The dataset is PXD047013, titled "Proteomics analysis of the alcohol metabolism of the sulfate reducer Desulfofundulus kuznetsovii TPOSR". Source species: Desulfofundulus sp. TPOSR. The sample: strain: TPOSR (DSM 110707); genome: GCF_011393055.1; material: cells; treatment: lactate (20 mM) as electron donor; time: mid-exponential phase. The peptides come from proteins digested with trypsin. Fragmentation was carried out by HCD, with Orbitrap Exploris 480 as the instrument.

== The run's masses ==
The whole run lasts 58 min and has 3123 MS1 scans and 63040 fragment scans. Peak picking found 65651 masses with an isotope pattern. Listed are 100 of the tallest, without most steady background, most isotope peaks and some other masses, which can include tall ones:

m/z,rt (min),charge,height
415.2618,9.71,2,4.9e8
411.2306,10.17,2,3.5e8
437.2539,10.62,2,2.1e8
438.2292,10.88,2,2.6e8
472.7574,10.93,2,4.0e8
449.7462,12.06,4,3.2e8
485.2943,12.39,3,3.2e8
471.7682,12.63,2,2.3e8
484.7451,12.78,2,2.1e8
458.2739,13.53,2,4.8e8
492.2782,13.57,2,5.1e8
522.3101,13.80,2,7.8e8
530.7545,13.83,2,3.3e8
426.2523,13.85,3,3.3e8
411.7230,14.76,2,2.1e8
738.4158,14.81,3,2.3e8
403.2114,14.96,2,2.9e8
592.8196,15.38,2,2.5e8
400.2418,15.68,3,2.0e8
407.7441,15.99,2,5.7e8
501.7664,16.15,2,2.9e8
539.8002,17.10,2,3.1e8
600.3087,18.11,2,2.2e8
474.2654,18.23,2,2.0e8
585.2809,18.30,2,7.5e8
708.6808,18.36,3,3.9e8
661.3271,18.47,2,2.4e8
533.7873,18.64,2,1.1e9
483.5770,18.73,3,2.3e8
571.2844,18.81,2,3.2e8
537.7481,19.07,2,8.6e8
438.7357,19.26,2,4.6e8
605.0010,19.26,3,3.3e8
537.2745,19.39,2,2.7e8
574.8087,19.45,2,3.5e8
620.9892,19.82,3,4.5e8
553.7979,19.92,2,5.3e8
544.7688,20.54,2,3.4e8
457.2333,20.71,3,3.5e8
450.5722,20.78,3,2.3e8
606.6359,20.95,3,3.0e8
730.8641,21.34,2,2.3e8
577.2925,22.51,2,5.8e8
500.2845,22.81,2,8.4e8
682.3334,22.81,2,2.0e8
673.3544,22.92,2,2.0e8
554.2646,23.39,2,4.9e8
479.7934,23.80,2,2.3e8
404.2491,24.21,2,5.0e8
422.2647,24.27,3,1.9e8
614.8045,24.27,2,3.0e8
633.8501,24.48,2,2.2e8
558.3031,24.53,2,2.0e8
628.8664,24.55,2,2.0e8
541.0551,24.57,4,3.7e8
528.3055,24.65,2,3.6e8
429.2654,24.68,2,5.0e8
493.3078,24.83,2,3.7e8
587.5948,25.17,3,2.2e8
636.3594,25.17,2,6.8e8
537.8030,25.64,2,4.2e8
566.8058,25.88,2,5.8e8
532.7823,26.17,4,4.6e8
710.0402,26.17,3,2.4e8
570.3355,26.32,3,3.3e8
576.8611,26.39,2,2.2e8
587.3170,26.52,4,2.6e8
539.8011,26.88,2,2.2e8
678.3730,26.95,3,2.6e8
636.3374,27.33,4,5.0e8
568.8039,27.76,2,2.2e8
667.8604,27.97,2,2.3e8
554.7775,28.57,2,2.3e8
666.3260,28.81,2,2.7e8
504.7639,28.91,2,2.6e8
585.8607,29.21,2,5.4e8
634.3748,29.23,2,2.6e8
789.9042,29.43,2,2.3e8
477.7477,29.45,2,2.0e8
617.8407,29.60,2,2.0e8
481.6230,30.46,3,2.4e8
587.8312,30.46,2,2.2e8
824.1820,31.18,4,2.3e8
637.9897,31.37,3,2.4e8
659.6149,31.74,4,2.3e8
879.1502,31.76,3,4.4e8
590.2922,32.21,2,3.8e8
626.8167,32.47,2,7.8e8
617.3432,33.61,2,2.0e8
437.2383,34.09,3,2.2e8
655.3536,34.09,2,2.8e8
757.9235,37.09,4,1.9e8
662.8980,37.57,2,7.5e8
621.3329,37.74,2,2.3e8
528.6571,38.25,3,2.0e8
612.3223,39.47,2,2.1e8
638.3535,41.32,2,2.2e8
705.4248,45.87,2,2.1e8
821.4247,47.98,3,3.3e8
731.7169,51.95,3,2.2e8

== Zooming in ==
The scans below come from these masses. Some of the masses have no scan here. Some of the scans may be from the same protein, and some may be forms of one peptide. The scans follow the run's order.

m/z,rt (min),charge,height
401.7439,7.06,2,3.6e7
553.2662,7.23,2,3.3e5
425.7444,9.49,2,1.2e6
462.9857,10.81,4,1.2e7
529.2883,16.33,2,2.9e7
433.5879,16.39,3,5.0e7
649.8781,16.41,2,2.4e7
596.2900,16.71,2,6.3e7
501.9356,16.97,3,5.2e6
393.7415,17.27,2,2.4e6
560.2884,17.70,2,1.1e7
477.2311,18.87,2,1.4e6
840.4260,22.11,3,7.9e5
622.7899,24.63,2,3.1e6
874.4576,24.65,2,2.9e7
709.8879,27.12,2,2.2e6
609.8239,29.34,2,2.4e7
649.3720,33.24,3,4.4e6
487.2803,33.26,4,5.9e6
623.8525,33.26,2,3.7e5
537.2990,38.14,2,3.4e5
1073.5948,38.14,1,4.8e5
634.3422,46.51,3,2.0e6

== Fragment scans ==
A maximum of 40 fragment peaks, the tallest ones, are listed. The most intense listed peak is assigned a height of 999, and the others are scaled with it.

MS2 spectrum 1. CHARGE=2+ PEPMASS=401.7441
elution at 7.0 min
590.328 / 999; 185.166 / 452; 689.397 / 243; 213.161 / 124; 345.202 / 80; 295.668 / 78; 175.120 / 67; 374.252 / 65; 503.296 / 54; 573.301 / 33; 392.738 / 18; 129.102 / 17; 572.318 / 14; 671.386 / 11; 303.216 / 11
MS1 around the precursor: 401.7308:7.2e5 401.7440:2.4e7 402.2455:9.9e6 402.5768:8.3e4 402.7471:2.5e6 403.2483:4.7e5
Match: IVSEAKR [0.99]
Ion assignments:
* 175.12 = y1
* 185.17 = a2
* 213.16 = b2
* 295.67 = y5(2+)
* 303.22 = y2
* 345.20 = y6(2+)
* 374.25 = y3
* 392.74 = p-H2O(2+)
* 503.30 = y4
* 572.32 = y5-H2O
* 573.30 = y5-NH3
* 590.33 = y5
* 671.39 = y6-H2O
* 689.40 = y6

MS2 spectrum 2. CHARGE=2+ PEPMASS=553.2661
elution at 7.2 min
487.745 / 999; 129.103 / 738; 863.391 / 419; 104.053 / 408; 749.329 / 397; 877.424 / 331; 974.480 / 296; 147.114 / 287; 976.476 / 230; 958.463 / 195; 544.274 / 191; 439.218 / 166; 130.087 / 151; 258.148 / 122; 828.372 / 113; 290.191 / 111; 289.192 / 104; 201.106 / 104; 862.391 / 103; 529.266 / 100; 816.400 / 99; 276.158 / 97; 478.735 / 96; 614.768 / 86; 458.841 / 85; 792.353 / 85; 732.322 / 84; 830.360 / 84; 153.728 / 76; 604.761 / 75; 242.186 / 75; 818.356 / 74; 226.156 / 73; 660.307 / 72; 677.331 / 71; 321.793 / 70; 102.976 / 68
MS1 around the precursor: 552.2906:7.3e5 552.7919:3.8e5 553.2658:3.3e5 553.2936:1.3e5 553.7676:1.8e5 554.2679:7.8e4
Match: MPKNTEEEK [0.98]
Ion assignments:
* 104.05 = imm. M
* 129.10 = y1-H2O
* 130.09 = y1-NH3
* 147.11 = y1
* 201.11 = a2
* 226.16 = int. PK
* 258.15 = y2-H2O
* 276.16 = y2
* 439.22 = y7(2+)
* 478.74 = y8-H2O(2+)
* 487.75 = y8(2+)
* 749.33 = y6
* 830.36 = b7
* 877.42 = y7
* 974.48 = y8

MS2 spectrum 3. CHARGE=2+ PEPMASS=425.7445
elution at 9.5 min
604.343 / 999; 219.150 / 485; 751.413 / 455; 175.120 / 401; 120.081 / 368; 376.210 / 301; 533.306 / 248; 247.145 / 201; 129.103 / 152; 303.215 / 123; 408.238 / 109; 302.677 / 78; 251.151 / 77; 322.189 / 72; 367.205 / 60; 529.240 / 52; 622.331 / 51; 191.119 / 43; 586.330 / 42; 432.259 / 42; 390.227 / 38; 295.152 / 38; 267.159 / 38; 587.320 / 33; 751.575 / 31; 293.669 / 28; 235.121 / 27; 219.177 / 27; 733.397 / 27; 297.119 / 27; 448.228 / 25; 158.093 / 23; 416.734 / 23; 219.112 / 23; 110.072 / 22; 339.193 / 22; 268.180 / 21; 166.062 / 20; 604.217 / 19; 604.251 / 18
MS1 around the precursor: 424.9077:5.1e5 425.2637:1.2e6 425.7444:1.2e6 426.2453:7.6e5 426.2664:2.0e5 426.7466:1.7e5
Match: VFATEKR [0.99]
Ion assignments:
* 120.08 = imm. F
* 158.09 = y1-NH3
* 175.12 = y1
* 191.12 = int. FA-CO
* 219.11 = int. FA
* 219.15 = a2
* 247.15 = b2
* 267.16 = y4(2+)
* 293.67 = y5-H2O(2+)
* 302.68 = y5(2+)
* 303.22 = y2
* 367.21 = y6-H2O(2+)
* 376.21 = y6(2+)
* 432.26 = y3
* 533.31 = y4
* 586.33 = y5-H2O
* 587.32 = y5-NH3
* 604.34 = y5
* 733.40 = y6-H2O
* 751.41 = y6

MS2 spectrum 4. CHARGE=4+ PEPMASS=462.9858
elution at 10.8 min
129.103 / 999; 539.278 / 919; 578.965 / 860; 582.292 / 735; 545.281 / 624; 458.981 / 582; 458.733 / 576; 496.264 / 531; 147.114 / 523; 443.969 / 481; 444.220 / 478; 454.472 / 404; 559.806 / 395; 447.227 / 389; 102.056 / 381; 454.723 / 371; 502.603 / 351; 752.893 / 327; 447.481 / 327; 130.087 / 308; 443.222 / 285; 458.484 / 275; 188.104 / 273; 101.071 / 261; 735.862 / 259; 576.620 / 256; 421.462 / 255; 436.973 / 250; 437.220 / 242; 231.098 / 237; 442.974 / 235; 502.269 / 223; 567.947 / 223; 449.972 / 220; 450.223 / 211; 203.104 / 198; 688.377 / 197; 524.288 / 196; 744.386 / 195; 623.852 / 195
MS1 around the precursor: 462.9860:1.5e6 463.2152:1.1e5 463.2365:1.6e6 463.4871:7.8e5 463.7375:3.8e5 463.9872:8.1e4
Match: NTEEEKAKRDELMQK [0.99]
Ion assignments:
* 101.07 = imm. Q
* 102.06 = imm. E
* 129.10 = y1-H2O
* 130.09 = y1-NH3
* 147.11 = y1
* 188.10 = a2
* 444.22 = b11(3+)
* 458.48 = p-H2O(4+)
* 458.73 = p-NH3(4+)
* 458.98 = p-NH3(4+)+i
* 502.27 = y12(3+)
* 502.60 = y12(3+)+i
* 524.29 = y8(2+)
* 545.28 = y13(3+)
* 559.81 = y9(2+)
* 578.97 = y14(3+)
* 623.85 = y10(2+)
* 688.38 = y11(2+)
* 744.39 = y12-NH3(2+)
* 752.89 = y12(2+)

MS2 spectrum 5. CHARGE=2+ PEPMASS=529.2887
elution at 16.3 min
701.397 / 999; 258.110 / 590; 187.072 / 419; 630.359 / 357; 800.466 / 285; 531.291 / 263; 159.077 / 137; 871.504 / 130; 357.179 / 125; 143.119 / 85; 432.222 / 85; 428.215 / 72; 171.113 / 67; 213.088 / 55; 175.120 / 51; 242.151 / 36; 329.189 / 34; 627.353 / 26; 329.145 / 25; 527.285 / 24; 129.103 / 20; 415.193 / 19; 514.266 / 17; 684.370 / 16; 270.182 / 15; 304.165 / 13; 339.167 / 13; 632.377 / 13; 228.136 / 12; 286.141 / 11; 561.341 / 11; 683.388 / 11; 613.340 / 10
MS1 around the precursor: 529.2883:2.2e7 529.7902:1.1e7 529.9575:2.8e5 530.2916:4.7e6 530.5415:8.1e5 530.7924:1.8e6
Match: DAAVAVVQER [0.99]
Ion assignments:
* 143.12 = int. AV-CO
* 159.08 = a2
* 171.11 = int. AV
* 175.12 = y1
* 187.07 = b2
* 228.14 = int. VQ
* 242.15 = int. AAV
* 258.11 = b3
* 270.18 = int. VAV
* 304.17 = y2
* 339.17 = b4-H2O
* 357.18 = b4
* 415.19 = y3-NH3
* 428.22 = b5
* 432.22 = y3
* 514.27 = y4-NH3
* 527.29 = b6
* 531.29 = y4
* 630.36 = y5
* 683.39 = y6-H2O
* 684.37 = y6-NH3
* 701.40 = y6
* 800.47 = y7
* 871.50 = y8

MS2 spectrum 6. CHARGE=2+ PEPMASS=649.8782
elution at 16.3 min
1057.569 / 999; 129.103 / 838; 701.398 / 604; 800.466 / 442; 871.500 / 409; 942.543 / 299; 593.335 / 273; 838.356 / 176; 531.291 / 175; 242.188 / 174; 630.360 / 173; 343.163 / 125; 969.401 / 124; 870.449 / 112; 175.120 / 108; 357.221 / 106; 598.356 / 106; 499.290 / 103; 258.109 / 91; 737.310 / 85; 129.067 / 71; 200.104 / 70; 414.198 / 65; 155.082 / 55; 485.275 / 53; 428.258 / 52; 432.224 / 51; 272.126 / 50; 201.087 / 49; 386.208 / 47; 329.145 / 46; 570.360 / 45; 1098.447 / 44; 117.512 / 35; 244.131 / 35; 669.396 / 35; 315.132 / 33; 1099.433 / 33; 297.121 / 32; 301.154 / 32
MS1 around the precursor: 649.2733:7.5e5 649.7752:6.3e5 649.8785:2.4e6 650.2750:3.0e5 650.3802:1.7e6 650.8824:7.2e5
Compared with scan 5, the neutral mass is about 241.18 Da heavier. Shared peaks include that scan's y1, y3, y4, y5, y6, y7 and y8. Shifted by that mass: that scan's b3 to 499.29 (b5 here), b4 to 598.36 (b6 here), b5 to 669.40 (b7 here).
Match: LKDAAVAVVQER [0.99]
Ion assignments:
* 175.12 = y1
* 242.19 = b2
* 244.13 = int. KD
* 258.11 = int. QE
* 386.21 = int. KDAA
* 432.22 = y3
* 499.29 = b5
* 531.29 = y4
* 570.36 = a6
* 593.34 = y11(2+)
* 598.36 = b6
* 630.36 = y5
* 669.40 = b7
* 701.40 = y6
* 800.47 = y7
* 871.50 = y8
* 942.54 = y9
* 1057.57 = y10

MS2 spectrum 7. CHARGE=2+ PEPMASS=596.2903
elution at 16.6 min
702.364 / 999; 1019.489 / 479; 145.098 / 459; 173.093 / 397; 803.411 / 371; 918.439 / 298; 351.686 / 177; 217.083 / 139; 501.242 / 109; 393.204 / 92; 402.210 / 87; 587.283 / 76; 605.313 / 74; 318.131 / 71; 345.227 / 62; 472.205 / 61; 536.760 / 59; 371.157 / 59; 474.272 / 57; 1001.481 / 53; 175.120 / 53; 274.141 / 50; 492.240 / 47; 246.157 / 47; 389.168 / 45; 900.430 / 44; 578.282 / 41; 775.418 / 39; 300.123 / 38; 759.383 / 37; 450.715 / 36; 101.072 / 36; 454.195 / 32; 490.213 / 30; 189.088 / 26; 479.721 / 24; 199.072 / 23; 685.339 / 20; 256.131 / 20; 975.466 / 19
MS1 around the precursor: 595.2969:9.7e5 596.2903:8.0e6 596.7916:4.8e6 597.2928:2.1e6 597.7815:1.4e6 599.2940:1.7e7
Match: TATDTPMEVAR [0.99]
Ion assignments:
* 145.10 = a2
* 173.09 = b2
* 175.12 = y1
* 189.09 = int. TD-CO
* 199.07 = int. TD-H2O
* 217.08 = int. TD
* 246.16 = y2
* 256.13 = b3-H2O
* 274.14 = b3
* 300.12 = int. TDT-H2O
* 318.13 = int. TDT
* 345.23 = y3
* 351.69 = y6(2+)
* 371.16 = b4-H2O
* 389.17 = b4
* 393.20 = y7-H2O(2+)
* 402.21 = y7(2+)
* 450.72 = y8-H2O(2+)
* 472.21 = b5-H2O
* 474.27 = y4
* 490.21 = b5
* 501.24 = y9-H2O(2+)
* 536.76 = y10-H2O(2+)
* 587.28 = p-H2O(2+)
* 605.31 = y5
* 685.34 = y6-NH3
* 702.36 = y6
* 803.41 = y7
* 900.43 = y8-H2O
* 918.44 = y8
* 1001.48 = y9-H2O
* 1019.49 = y9

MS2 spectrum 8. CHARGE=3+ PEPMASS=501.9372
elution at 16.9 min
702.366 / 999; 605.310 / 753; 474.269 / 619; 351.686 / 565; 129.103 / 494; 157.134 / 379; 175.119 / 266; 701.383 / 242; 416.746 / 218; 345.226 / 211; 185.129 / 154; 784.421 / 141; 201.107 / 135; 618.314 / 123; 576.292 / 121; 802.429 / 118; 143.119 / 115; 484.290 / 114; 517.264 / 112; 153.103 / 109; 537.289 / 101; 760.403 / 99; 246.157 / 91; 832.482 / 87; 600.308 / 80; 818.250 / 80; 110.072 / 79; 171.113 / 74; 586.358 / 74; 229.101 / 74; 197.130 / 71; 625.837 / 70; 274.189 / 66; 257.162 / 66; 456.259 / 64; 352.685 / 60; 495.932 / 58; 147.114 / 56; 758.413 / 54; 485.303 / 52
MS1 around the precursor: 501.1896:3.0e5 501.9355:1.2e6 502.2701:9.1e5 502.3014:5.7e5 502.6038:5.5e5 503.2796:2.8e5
Relative to scan 7, this peptide measures about 312.22 Da heavier. The peaks in common include that scan's y1, y2, y3, y4, y5, y6 and y6(2+). Moved by the same mass: that scan's b3 to 586.36 (b6 here), b4 to 701.38 (b7 here), b5 to 802.43 (b8 here).
Match: ALKTATDTPMEVAR [0.99]
Ion assignments:
* 143.12 = int. VA-CO
* 157.13 = a2
* 171.11 = int. VA
* 175.12 = y1
* 185.13 = b2
* 201.11 = int. PM-CO
* 229.10 = int. PM
* 246.16 = y2
* 345.23 = y3
* 351.69 = y6(2+)
* 456.26 = y4-H2O
* 474.27 = y4
* 495.93 = p-H2O(3+)
* 586.36 = b6
* 605.31 = y5
* 701.38 = b7
* 702.37 = y6
* 784.42 = b8-H2O
* 802.43 = b8

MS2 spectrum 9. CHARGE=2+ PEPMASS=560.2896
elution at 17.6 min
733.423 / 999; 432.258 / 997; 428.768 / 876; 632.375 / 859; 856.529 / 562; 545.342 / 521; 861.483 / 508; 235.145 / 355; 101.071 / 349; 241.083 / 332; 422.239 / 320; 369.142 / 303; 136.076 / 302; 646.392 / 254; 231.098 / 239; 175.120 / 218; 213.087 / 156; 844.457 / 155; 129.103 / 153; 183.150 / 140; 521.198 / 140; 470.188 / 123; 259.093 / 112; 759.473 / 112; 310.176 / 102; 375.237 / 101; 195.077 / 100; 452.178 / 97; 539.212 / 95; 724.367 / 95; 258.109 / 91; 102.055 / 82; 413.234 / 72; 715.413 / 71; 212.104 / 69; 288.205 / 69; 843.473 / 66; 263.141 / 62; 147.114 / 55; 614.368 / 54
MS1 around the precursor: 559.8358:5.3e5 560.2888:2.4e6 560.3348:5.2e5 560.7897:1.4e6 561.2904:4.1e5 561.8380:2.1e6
Match: EEQTSLGSIR [0.99]
Ion assignments:
* 101.07 = imm. Q
* 102.06 = a1
* 175.12 = y1
* 231.10 = a2
* 241.08 = b2-H2O
* 258.11 = int. EQ
* 259.09 = b2
* 288.21 = y2
* 369.14 = b3-H2O
* 375.24 = y3
* 422.24 = y8-H2O(2+)
* 432.26 = y4
* 470.19 = b4-H2O
* 545.34 = y5
* 614.37 = y6-H2O
* 632.38 = y6
* 715.41 = y7-H2O
* 733.42 = y7
* 843.47 = y8-H2O
* 844.46 = y8-NH3
* 861.48 = y8

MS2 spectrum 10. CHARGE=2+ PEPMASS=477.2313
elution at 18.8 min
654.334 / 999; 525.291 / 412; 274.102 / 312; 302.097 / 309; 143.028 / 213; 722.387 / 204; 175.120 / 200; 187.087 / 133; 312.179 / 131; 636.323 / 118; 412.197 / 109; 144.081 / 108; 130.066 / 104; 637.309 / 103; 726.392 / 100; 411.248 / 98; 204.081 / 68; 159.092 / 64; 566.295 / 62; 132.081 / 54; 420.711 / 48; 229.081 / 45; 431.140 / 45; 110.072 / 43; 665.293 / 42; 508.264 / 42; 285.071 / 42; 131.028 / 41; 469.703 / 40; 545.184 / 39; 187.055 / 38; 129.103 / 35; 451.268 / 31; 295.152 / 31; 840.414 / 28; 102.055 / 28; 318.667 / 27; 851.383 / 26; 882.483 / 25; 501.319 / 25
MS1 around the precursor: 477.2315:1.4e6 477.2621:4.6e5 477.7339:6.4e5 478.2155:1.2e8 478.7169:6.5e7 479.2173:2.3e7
Match: GC(+71.04)GVDYIR [0.75]
Ion assignments:
* 175.12 = y1
* 204.08 = a2
* 451.27 = y3
* 566.30 = y4
* 722.39 = y6

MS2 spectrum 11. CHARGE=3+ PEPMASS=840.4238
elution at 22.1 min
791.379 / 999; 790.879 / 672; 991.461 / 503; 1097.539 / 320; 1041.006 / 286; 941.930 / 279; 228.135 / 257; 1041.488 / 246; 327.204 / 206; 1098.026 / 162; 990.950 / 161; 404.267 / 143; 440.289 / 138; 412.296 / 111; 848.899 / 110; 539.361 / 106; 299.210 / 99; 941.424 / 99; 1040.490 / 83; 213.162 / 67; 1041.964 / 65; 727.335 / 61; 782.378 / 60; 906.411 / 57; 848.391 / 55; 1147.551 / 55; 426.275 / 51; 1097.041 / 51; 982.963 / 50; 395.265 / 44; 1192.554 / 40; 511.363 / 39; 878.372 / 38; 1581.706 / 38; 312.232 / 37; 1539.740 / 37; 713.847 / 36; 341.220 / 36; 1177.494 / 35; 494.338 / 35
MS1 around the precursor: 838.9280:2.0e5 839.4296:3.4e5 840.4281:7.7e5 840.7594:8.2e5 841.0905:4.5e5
Match: GGLVLVVADDPGPHSSQNEQDTRK [0.90]
Ion assignments:
* 228.14 = b3
* 299.21 = a4
* 312.23 = int. VLV
* 327.20 = b4
* 404.27 = y3
* 412.30 = a5
* 440.29 = b5
* 511.36 = a6
* 539.36 = b6
* 713.85 = y12(2+)
* 790.88 = y14(2+)
* 791.38 = y14(2+)+i
* 848.39 = y15(2+)
* 848.90 = y15(2+)+i
* 941.42 = y17(2+)
* 990.95 = y18(2+)
* 1040.49 = y19(2+)
* 1097.04 = y20(2+)
* 1192.55 = y10

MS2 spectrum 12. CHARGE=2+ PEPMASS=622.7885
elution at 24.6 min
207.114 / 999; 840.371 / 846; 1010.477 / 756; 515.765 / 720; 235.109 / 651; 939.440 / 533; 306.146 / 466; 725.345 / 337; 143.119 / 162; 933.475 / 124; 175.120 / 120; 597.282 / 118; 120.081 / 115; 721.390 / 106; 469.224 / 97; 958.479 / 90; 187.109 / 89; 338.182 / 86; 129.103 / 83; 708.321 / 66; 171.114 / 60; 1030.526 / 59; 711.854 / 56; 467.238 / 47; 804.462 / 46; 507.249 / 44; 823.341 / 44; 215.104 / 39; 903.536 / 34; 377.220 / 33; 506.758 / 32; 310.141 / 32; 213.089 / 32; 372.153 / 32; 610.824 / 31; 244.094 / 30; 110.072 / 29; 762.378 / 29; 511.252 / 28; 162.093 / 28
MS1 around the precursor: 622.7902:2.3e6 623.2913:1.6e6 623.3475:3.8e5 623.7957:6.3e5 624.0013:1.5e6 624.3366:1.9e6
Match: SFAVDQQMYR [0.90]
Ion assignments:
* 120.08 = imm. F
* 143.12 = int. AV-CO
* 171.11 = int. AV
* 175.12 = y1
* 187.11 = int. VD-CO
* 207.11 = a2
* 215.10 = int. VD
* 235.11 = b2
* 244.09 = int. DQ
* 306.15 = b3
* 338.18 = y2
* 372.15 = int. DQQ
* 469.22 = y3
* 597.28 = y4
* 708.32 = y5-NH3
* 725.35 = y5
* 823.34 = y6-NH3
* 840.37 = y6
* 939.44 = y7
* 1010.48 = y8

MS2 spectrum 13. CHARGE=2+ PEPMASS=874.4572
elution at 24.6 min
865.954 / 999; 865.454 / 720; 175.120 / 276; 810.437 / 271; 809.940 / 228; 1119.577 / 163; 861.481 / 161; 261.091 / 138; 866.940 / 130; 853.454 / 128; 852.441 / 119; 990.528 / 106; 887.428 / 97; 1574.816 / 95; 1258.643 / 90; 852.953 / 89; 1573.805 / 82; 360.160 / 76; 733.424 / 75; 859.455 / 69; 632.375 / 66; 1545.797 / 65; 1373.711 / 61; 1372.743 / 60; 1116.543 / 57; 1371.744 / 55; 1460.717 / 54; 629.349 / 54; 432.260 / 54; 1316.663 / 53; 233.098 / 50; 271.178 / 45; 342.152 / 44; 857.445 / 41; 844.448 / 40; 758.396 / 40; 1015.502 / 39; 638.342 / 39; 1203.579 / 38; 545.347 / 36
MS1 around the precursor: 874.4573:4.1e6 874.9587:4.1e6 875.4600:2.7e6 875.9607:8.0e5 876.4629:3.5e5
Compared with scan 9, this peptide measures about 628.34 Da heavier. Shared peaks include that scan's y1, y4, y5, y6, y7 and y8. Moved by the same mass: scan 9's b2 to 887.43 (b7 here).
Match: EMVIREEQTSLGSIR [0.99]
Ion assignments:
* 175.12 = y1
* 233.10 = a2
* 261.09 = b2
* 271.18 = y2-NH3
* 342.15 = b3-H2O
* 360.16 = b3
* 432.26 = y4
* 545.35 = y5
* 629.35 = b5
* 632.38 = y6
* 638.34 = y11(2+)
* 733.42 = y7
* 758.40 = b6
* 809.94 = y14(2+)
* 810.44 = y14(2+)+i
* 844.45 = y8-NH3
* 861.48 = y8
* 865.45 = p-H2O(2+)
* 865.95 = p-NH3(2+)
* 887.43 = b7
* 990.53 = y9
* 1015.50 = b8
* 1116.54 = b9
* 1119.58 = y10
* 1203.58 = b10
* 1258.64 = y11-NH3
* 1316.66 = b11
* 1371.74 = y12-NH3
* 1372.74 = y12-NH3+i
* 1460.72 = b13
* 1545.80 = a14
* 1573.81 = b14
* 1574.82 = b14+i

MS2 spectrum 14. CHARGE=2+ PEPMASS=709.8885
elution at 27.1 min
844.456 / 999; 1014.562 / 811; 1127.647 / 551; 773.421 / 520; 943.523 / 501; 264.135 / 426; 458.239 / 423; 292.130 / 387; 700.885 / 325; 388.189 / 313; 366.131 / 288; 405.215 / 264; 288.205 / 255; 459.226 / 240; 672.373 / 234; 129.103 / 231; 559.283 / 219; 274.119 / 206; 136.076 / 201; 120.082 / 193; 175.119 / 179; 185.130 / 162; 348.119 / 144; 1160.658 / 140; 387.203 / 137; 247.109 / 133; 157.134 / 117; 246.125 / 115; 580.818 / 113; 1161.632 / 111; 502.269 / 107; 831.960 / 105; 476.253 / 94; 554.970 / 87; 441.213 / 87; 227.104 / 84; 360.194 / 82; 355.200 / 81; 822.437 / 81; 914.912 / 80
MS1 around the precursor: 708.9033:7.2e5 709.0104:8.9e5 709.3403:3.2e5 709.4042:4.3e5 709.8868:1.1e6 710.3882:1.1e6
Match: QYIAVATLTPGER [0.99]
Ion assignments:
* 136.08 = imm. Y
* 157.13 = int. IA-CO
* 175.12 = y1
* 185.13 = int. IA
* 264.14 = a2
* 274.12 = b2-H2O
* 292.13 = b2
* 387.20 = b3-H2O
* 388.19 = b3-NH3
* 405.22 = b3
* 441.21 = y4-NH3
* 458.24 = y4
* 459.23 = b4-NH3
* 476.25 = b4
* 559.28 = y5
* 672.37 = y6
* 700.89 = p-H2O(2+)
* 773.42 = y7
* 844.46 = y8
* 943.52 = y9
* 1014.56 = y10
* 1127.65 = y11

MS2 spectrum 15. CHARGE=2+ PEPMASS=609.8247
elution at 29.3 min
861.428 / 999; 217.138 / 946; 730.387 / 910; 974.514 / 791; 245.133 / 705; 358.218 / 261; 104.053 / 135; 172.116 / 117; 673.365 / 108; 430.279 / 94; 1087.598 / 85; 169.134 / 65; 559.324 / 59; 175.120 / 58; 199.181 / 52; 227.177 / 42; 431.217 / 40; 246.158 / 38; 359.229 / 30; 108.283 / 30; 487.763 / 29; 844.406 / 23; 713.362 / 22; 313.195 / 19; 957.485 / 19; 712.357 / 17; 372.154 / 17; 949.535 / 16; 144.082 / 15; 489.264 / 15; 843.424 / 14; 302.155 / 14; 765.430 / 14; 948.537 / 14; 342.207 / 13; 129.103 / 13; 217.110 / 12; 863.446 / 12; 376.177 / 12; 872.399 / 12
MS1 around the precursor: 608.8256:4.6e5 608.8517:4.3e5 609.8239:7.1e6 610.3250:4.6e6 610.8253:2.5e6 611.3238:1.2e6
Match: MLLMGNEAIAR [0.99]
Ion assignments:
* 104.05 = imm. M
* 175.12 = y1
* 199.18 = int. LL-CO
* 217.14 = a2
* 227.18 = int. LL
* 245.13 = b2
* 246.16 = y2
* 302.16 = int. LMG
* 358.22 = b3
* 372.15 = int. GNEA
* 430.28 = y4
* 431.22 = y8(2+)
* 487.76 = y9(2+)
* 559.32 = y5
* 673.37 = y6
* 713.36 = y7-NH3
* 730.39 = y7
* 843.42 = y8-H2O
* 844.41 = y8-NH3
* 861.43 = y8
* 957.49 = y9-NH3
* 974.51 = y9
* 1087.60 = y10

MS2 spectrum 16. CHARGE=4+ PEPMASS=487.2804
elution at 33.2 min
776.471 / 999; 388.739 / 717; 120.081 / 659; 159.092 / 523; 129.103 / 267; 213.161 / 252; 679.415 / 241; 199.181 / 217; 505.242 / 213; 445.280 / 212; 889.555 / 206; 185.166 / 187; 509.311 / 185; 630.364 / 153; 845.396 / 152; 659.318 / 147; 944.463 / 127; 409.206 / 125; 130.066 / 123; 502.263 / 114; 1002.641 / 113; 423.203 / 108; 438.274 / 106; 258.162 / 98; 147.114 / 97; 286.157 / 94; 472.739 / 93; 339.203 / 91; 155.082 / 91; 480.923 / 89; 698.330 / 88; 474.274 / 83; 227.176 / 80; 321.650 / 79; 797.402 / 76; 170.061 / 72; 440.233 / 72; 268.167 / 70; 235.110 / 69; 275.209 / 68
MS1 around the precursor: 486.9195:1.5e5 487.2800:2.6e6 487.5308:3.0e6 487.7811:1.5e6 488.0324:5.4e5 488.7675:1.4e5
Match: FDKNPGWVILPGLAYKK [0.99]
Ion assignments:
* 120.08 = imm. F
* 129.10 = y1-H2O
* 147.11 = y1
* 155.08 = int. PG
* 159.09 = imm. W
* 185.17 = int. VI-CO
* 199.18 = int. IL-CO
* 213.16 = int. VI
* 227.18 = int. IL
* 235.11 = a2
* 258.16 = int. WV-CO
* 268.17 = int. LPG
* 275.21 = y2
* 286.16 = int. WV
* 321.65 = b6-NH3(2+)
* 339.20 = int. PGLA
* 388.74 = y7(2+)
* 423.20 = b7(2+)
* 438.27 = y3
* 440.23 = int. PGWV
* 445.28 = y8(2+)
* 472.74 = b8(2+)
* 505.24 = b4
* 509.31 = y4
* 630.36 = int. PGLAYK
* 659.32 = b6
* 679.42 = y6
* 776.47 = y7
* 845.40 = b7
* 889.56 = y8
* 944.46 = b8
* 1002.64 = y9

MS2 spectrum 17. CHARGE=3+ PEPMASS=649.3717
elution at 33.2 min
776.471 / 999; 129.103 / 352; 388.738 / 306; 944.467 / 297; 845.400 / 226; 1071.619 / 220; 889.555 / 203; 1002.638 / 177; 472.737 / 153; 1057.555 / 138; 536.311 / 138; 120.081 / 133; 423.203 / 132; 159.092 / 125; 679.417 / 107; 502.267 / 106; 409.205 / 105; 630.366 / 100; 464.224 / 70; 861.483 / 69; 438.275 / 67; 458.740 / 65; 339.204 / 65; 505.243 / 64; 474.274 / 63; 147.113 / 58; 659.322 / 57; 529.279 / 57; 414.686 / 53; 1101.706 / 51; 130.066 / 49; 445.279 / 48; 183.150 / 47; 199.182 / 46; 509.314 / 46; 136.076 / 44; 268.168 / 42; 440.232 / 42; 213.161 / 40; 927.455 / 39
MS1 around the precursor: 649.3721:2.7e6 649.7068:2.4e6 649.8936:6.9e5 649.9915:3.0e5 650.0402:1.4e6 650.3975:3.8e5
Same neutral mass as scan 16, at another charge and at about the same time. The peaks in common include scan 16's y3, y4, y6, y7, y7(2+), y8, y8(2+) and y9.
Match: FDKNPGWVILPGLAYKK [0.99]
Ion assignments:
* 120.08 = imm. F
* 129.10 = y1-H2O
* 136.08 = imm. Y
* 147.11 = y1
* 159.09 = imm. W
* 213.16 = int. VI
* 268.17 = int. LPG
* 339.20 = int. PGLA
* 388.74 = y7(2+)
* 414.69 = b7-NH3(2+)
* 423.20 = b7(2+)
* 438.28 = y3
* 440.23 = int. PGWV
* 445.28 = y8(2+)
* 464.22 = b8-NH3(2+)
* 472.74 = b8(2+)
* 502.27 = int. PGLAY
* 505.24 = b4
* 509.31 = y4
* 529.28 = b9(2+)
* 630.37 = int. PGLAYK
* 659.32 = b6
* 679.42 = y6
* 776.47 = y7
* 845.40 = b7
* 889.56 = y8
* 944.47 = b8
* 1002.64 = y9
* 1057.56 = b9
* 1101.71 = y10

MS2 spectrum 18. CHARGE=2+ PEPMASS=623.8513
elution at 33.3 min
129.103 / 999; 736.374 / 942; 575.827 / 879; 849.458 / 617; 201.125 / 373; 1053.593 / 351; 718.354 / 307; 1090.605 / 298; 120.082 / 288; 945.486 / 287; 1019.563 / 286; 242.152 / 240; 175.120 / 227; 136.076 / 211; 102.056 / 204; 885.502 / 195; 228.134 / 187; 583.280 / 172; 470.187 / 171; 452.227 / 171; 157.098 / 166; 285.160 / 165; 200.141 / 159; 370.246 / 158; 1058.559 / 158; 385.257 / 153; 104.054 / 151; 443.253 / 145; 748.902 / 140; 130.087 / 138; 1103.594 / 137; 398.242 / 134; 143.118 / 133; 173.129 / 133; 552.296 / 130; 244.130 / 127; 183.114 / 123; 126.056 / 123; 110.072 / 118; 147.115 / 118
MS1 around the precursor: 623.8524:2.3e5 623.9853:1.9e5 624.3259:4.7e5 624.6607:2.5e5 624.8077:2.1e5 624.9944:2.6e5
Match: GVAGLINAVYNR [0.99]
Ion assignments:
* 129.10 = a2
* 136.08 = imm. Y
* 157.10 = b2
* 175.12 = y1
* 200.14 = a3
* 228.13 = b3
* 242.15 = int. AGL
* 285.16 = b4
* 370.25 = a5
* 398.24 = b5
* 452.23 = y3
* 736.37 = y6
* 849.46 = y7
* 1019.56 = y9
* 1090.61 = y10

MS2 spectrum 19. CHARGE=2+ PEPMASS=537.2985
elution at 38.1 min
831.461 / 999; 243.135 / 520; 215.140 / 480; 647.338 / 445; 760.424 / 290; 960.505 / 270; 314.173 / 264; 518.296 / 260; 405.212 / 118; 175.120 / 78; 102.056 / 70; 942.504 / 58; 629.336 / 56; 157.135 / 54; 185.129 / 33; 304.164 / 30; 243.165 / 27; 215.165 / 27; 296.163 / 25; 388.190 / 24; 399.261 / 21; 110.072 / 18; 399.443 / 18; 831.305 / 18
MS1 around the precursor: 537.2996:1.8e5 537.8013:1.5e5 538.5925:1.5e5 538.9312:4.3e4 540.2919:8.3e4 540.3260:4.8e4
Match: LEALEITER [0.99]
Ion assignments:
* 102.06 = imm. E
* 157.14 = int. AL-CO
* 175.12 = y1
* 185.13 = int. AL
* 215.14 = a2
* 243.14 = b2
* 296.16 = b3-H2O
* 304.16 = y2
* 314.17 = b3
* 388.19 = y3-NH3
* 405.21 = y3
* 518.30 = y4
* 647.34 = y5
* 760.42 = y6
* 831.46 = y7
* 942.50 = y8-H2O
* 960.51 = y8

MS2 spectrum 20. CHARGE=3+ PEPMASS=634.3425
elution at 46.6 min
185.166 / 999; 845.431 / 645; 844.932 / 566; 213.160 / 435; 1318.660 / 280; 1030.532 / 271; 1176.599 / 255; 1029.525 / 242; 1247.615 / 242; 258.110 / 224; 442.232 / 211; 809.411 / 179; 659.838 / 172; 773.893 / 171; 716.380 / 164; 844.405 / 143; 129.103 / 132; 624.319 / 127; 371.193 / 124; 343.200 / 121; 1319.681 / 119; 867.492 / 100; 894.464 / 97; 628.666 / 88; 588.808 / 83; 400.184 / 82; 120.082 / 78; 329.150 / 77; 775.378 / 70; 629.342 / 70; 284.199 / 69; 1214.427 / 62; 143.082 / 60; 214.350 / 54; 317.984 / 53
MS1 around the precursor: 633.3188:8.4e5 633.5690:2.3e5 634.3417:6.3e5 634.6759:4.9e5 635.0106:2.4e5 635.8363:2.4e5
Match: LVAADIAAFGKFMEVYR [0.99]
Ion assignments:
* 120.08 = imm. F
* 143.08 = int. AA
* 185.17 = a2
* 213.16 = b2
* 258.11 = int. AAD
* 284.20 = b3
* 371.19 = int. AADI
* 624.32 = y10(2+)
* 628.67 = p-NH3(3+)
* 659.84 = y11(2+)
* 716.38 = y12(2+)
* 773.89 = y13(2+)
* 809.41 = y14(2+)
* 844.41 = y6
* 844.93 = y15(2+)
* 845.43 = y15(2+)+i
* 894.46 = y16(2+)
* 1029.53 = y8
* 1030.53 = y8+i
* 1176.60 = y9
* 1318.66 = y11

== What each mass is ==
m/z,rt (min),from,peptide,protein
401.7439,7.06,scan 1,IVSEAKR,a variant or close relative of Formiminotetrahydrofolate cyclodeaminase (A0A1M6I5P9)
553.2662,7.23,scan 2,MPKNTEEEK,Formiminotetrahydrofolate cyclodeaminase (A0A1M6I5P9)
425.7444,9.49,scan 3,VFATEKR,Transposase (A0A1M6D6S1)
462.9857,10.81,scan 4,NTEEEKAKRDELMQK,Formiminotetrahydrofolate cyclodeaminase (A0A1M6I5P9)
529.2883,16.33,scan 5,DAAVAVVQER,Formiminotetrahydrofolate cyclodeaminase (A0A1M6I5P9)
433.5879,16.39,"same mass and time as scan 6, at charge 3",LKDAAVAVVQER,Formiminotetrahydrofolate cyclodeaminase (A0A1M6I5P9)
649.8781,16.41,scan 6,LKDAAVAVVQER,Formiminotetrahydrofolate cyclodeaminase (A0A1M6I5P9)
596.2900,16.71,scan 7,TATDTPMEVAR,Formiminotetrahydrofolate cyclodeaminase (A0A1M6I5P9)
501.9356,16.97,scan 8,ALKTATDTPMEVAR,Formiminotetrahydrofolate cyclodeaminase (A0A1M6I5P9)
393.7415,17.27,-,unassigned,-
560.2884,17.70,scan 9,EEQTSLGSIR,"Uncharacterized conserved protein YloU, alkaline shock protein (Asp23) family (A0A1M6GLP0)"
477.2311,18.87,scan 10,GC(+71.04)GVDYIR (uncertain),"Indolepyruvate oxidoreductase subunit IorA (A0A1M6APK7), if the peptide is right"
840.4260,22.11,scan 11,GGLVLVVADDPGPHSSQNEQDTRK,Indolepyruvate oxidoreductase subunit IorA (A0A1M6APK7)
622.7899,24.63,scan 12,SFAVDQQMYR,Transposase (A0A1M6D6S1)
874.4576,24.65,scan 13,EMVIREEQTSLGSIR,"Uncharacterized conserved protein YloU, alkaline shock protein (Asp23) family (A0A1M6GLP0)"
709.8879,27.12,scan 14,QYIAVATLTPGER,Transposase (A0A1M6D6S1)
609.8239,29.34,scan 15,MLLMGNEAIAR,Indolepyruvate oxidoreductase subunit IorA (A0A1M6APK7)
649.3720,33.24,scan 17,FDKNPGWVILPGLAYKK,Indolepyruvate oxidoreductase subunit IorA (A0A1M6APK7)
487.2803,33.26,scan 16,FDKNPGWVILPGLAYKK,Indolepyruvate oxidoreductase subunit IorA (A0A1M6APK7)
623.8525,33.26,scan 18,GVAGLINAVYNR,Indolepyruvate oxidoreductase subunit IorA (A0A1M6APK7)
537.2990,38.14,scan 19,LEALEITER,Formiminotetrahydrofolate cyclodeaminase (A0A1M6I5P9)
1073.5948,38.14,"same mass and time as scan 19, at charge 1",LEALEITER,Formiminotetrahydrofolate cyclodeaminase (A0A1M6I5P9)
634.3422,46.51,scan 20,LVAADIAAFGKFMEVYR,Formiminotetrahydrofolate cyclodeaminase (A0A1M6I5P9)

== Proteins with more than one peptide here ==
- Scans 1, 2, 4, 5, 6, 7, 8, 19 and 20: 9 peptides of Formiminotetrahydrofolate cyclodeaminase (SAMN02745219_02209, A0A1M6I5P9, Desulfofundulus thermosubterraneus) or of its close relatives.
- Scans 3, 12 and 14: 3 peptides of Transposase (SAMN02745219_00844, A0A1M6D6S1, Desulfofundulus thermosubterraneus). These scans cover residues 177-206 of its 477 residues.
- Scans 9 and 13: 2 peptides of Uncharacterized conserved protein YloU, alkaline shock protein (Asp23) family (SAMN02745219_01777, A0A1M6GLP0, Desulfofundulus thermosubterraneus). These scans cover residues 13-27 of its 141 residues.
- Scans 11, 15, 16, 17 and 18: 4 peptides of Indolepyruvate oxidoreductase subunit IorA (SAMN02745219_00227, A0A1M6APK7, Desulfofundulus thermosubterraneus). These scans cover residues 7-17, 102-125, 190-206 and 445-456 of its 606 residues. Scan 10 may belong here too.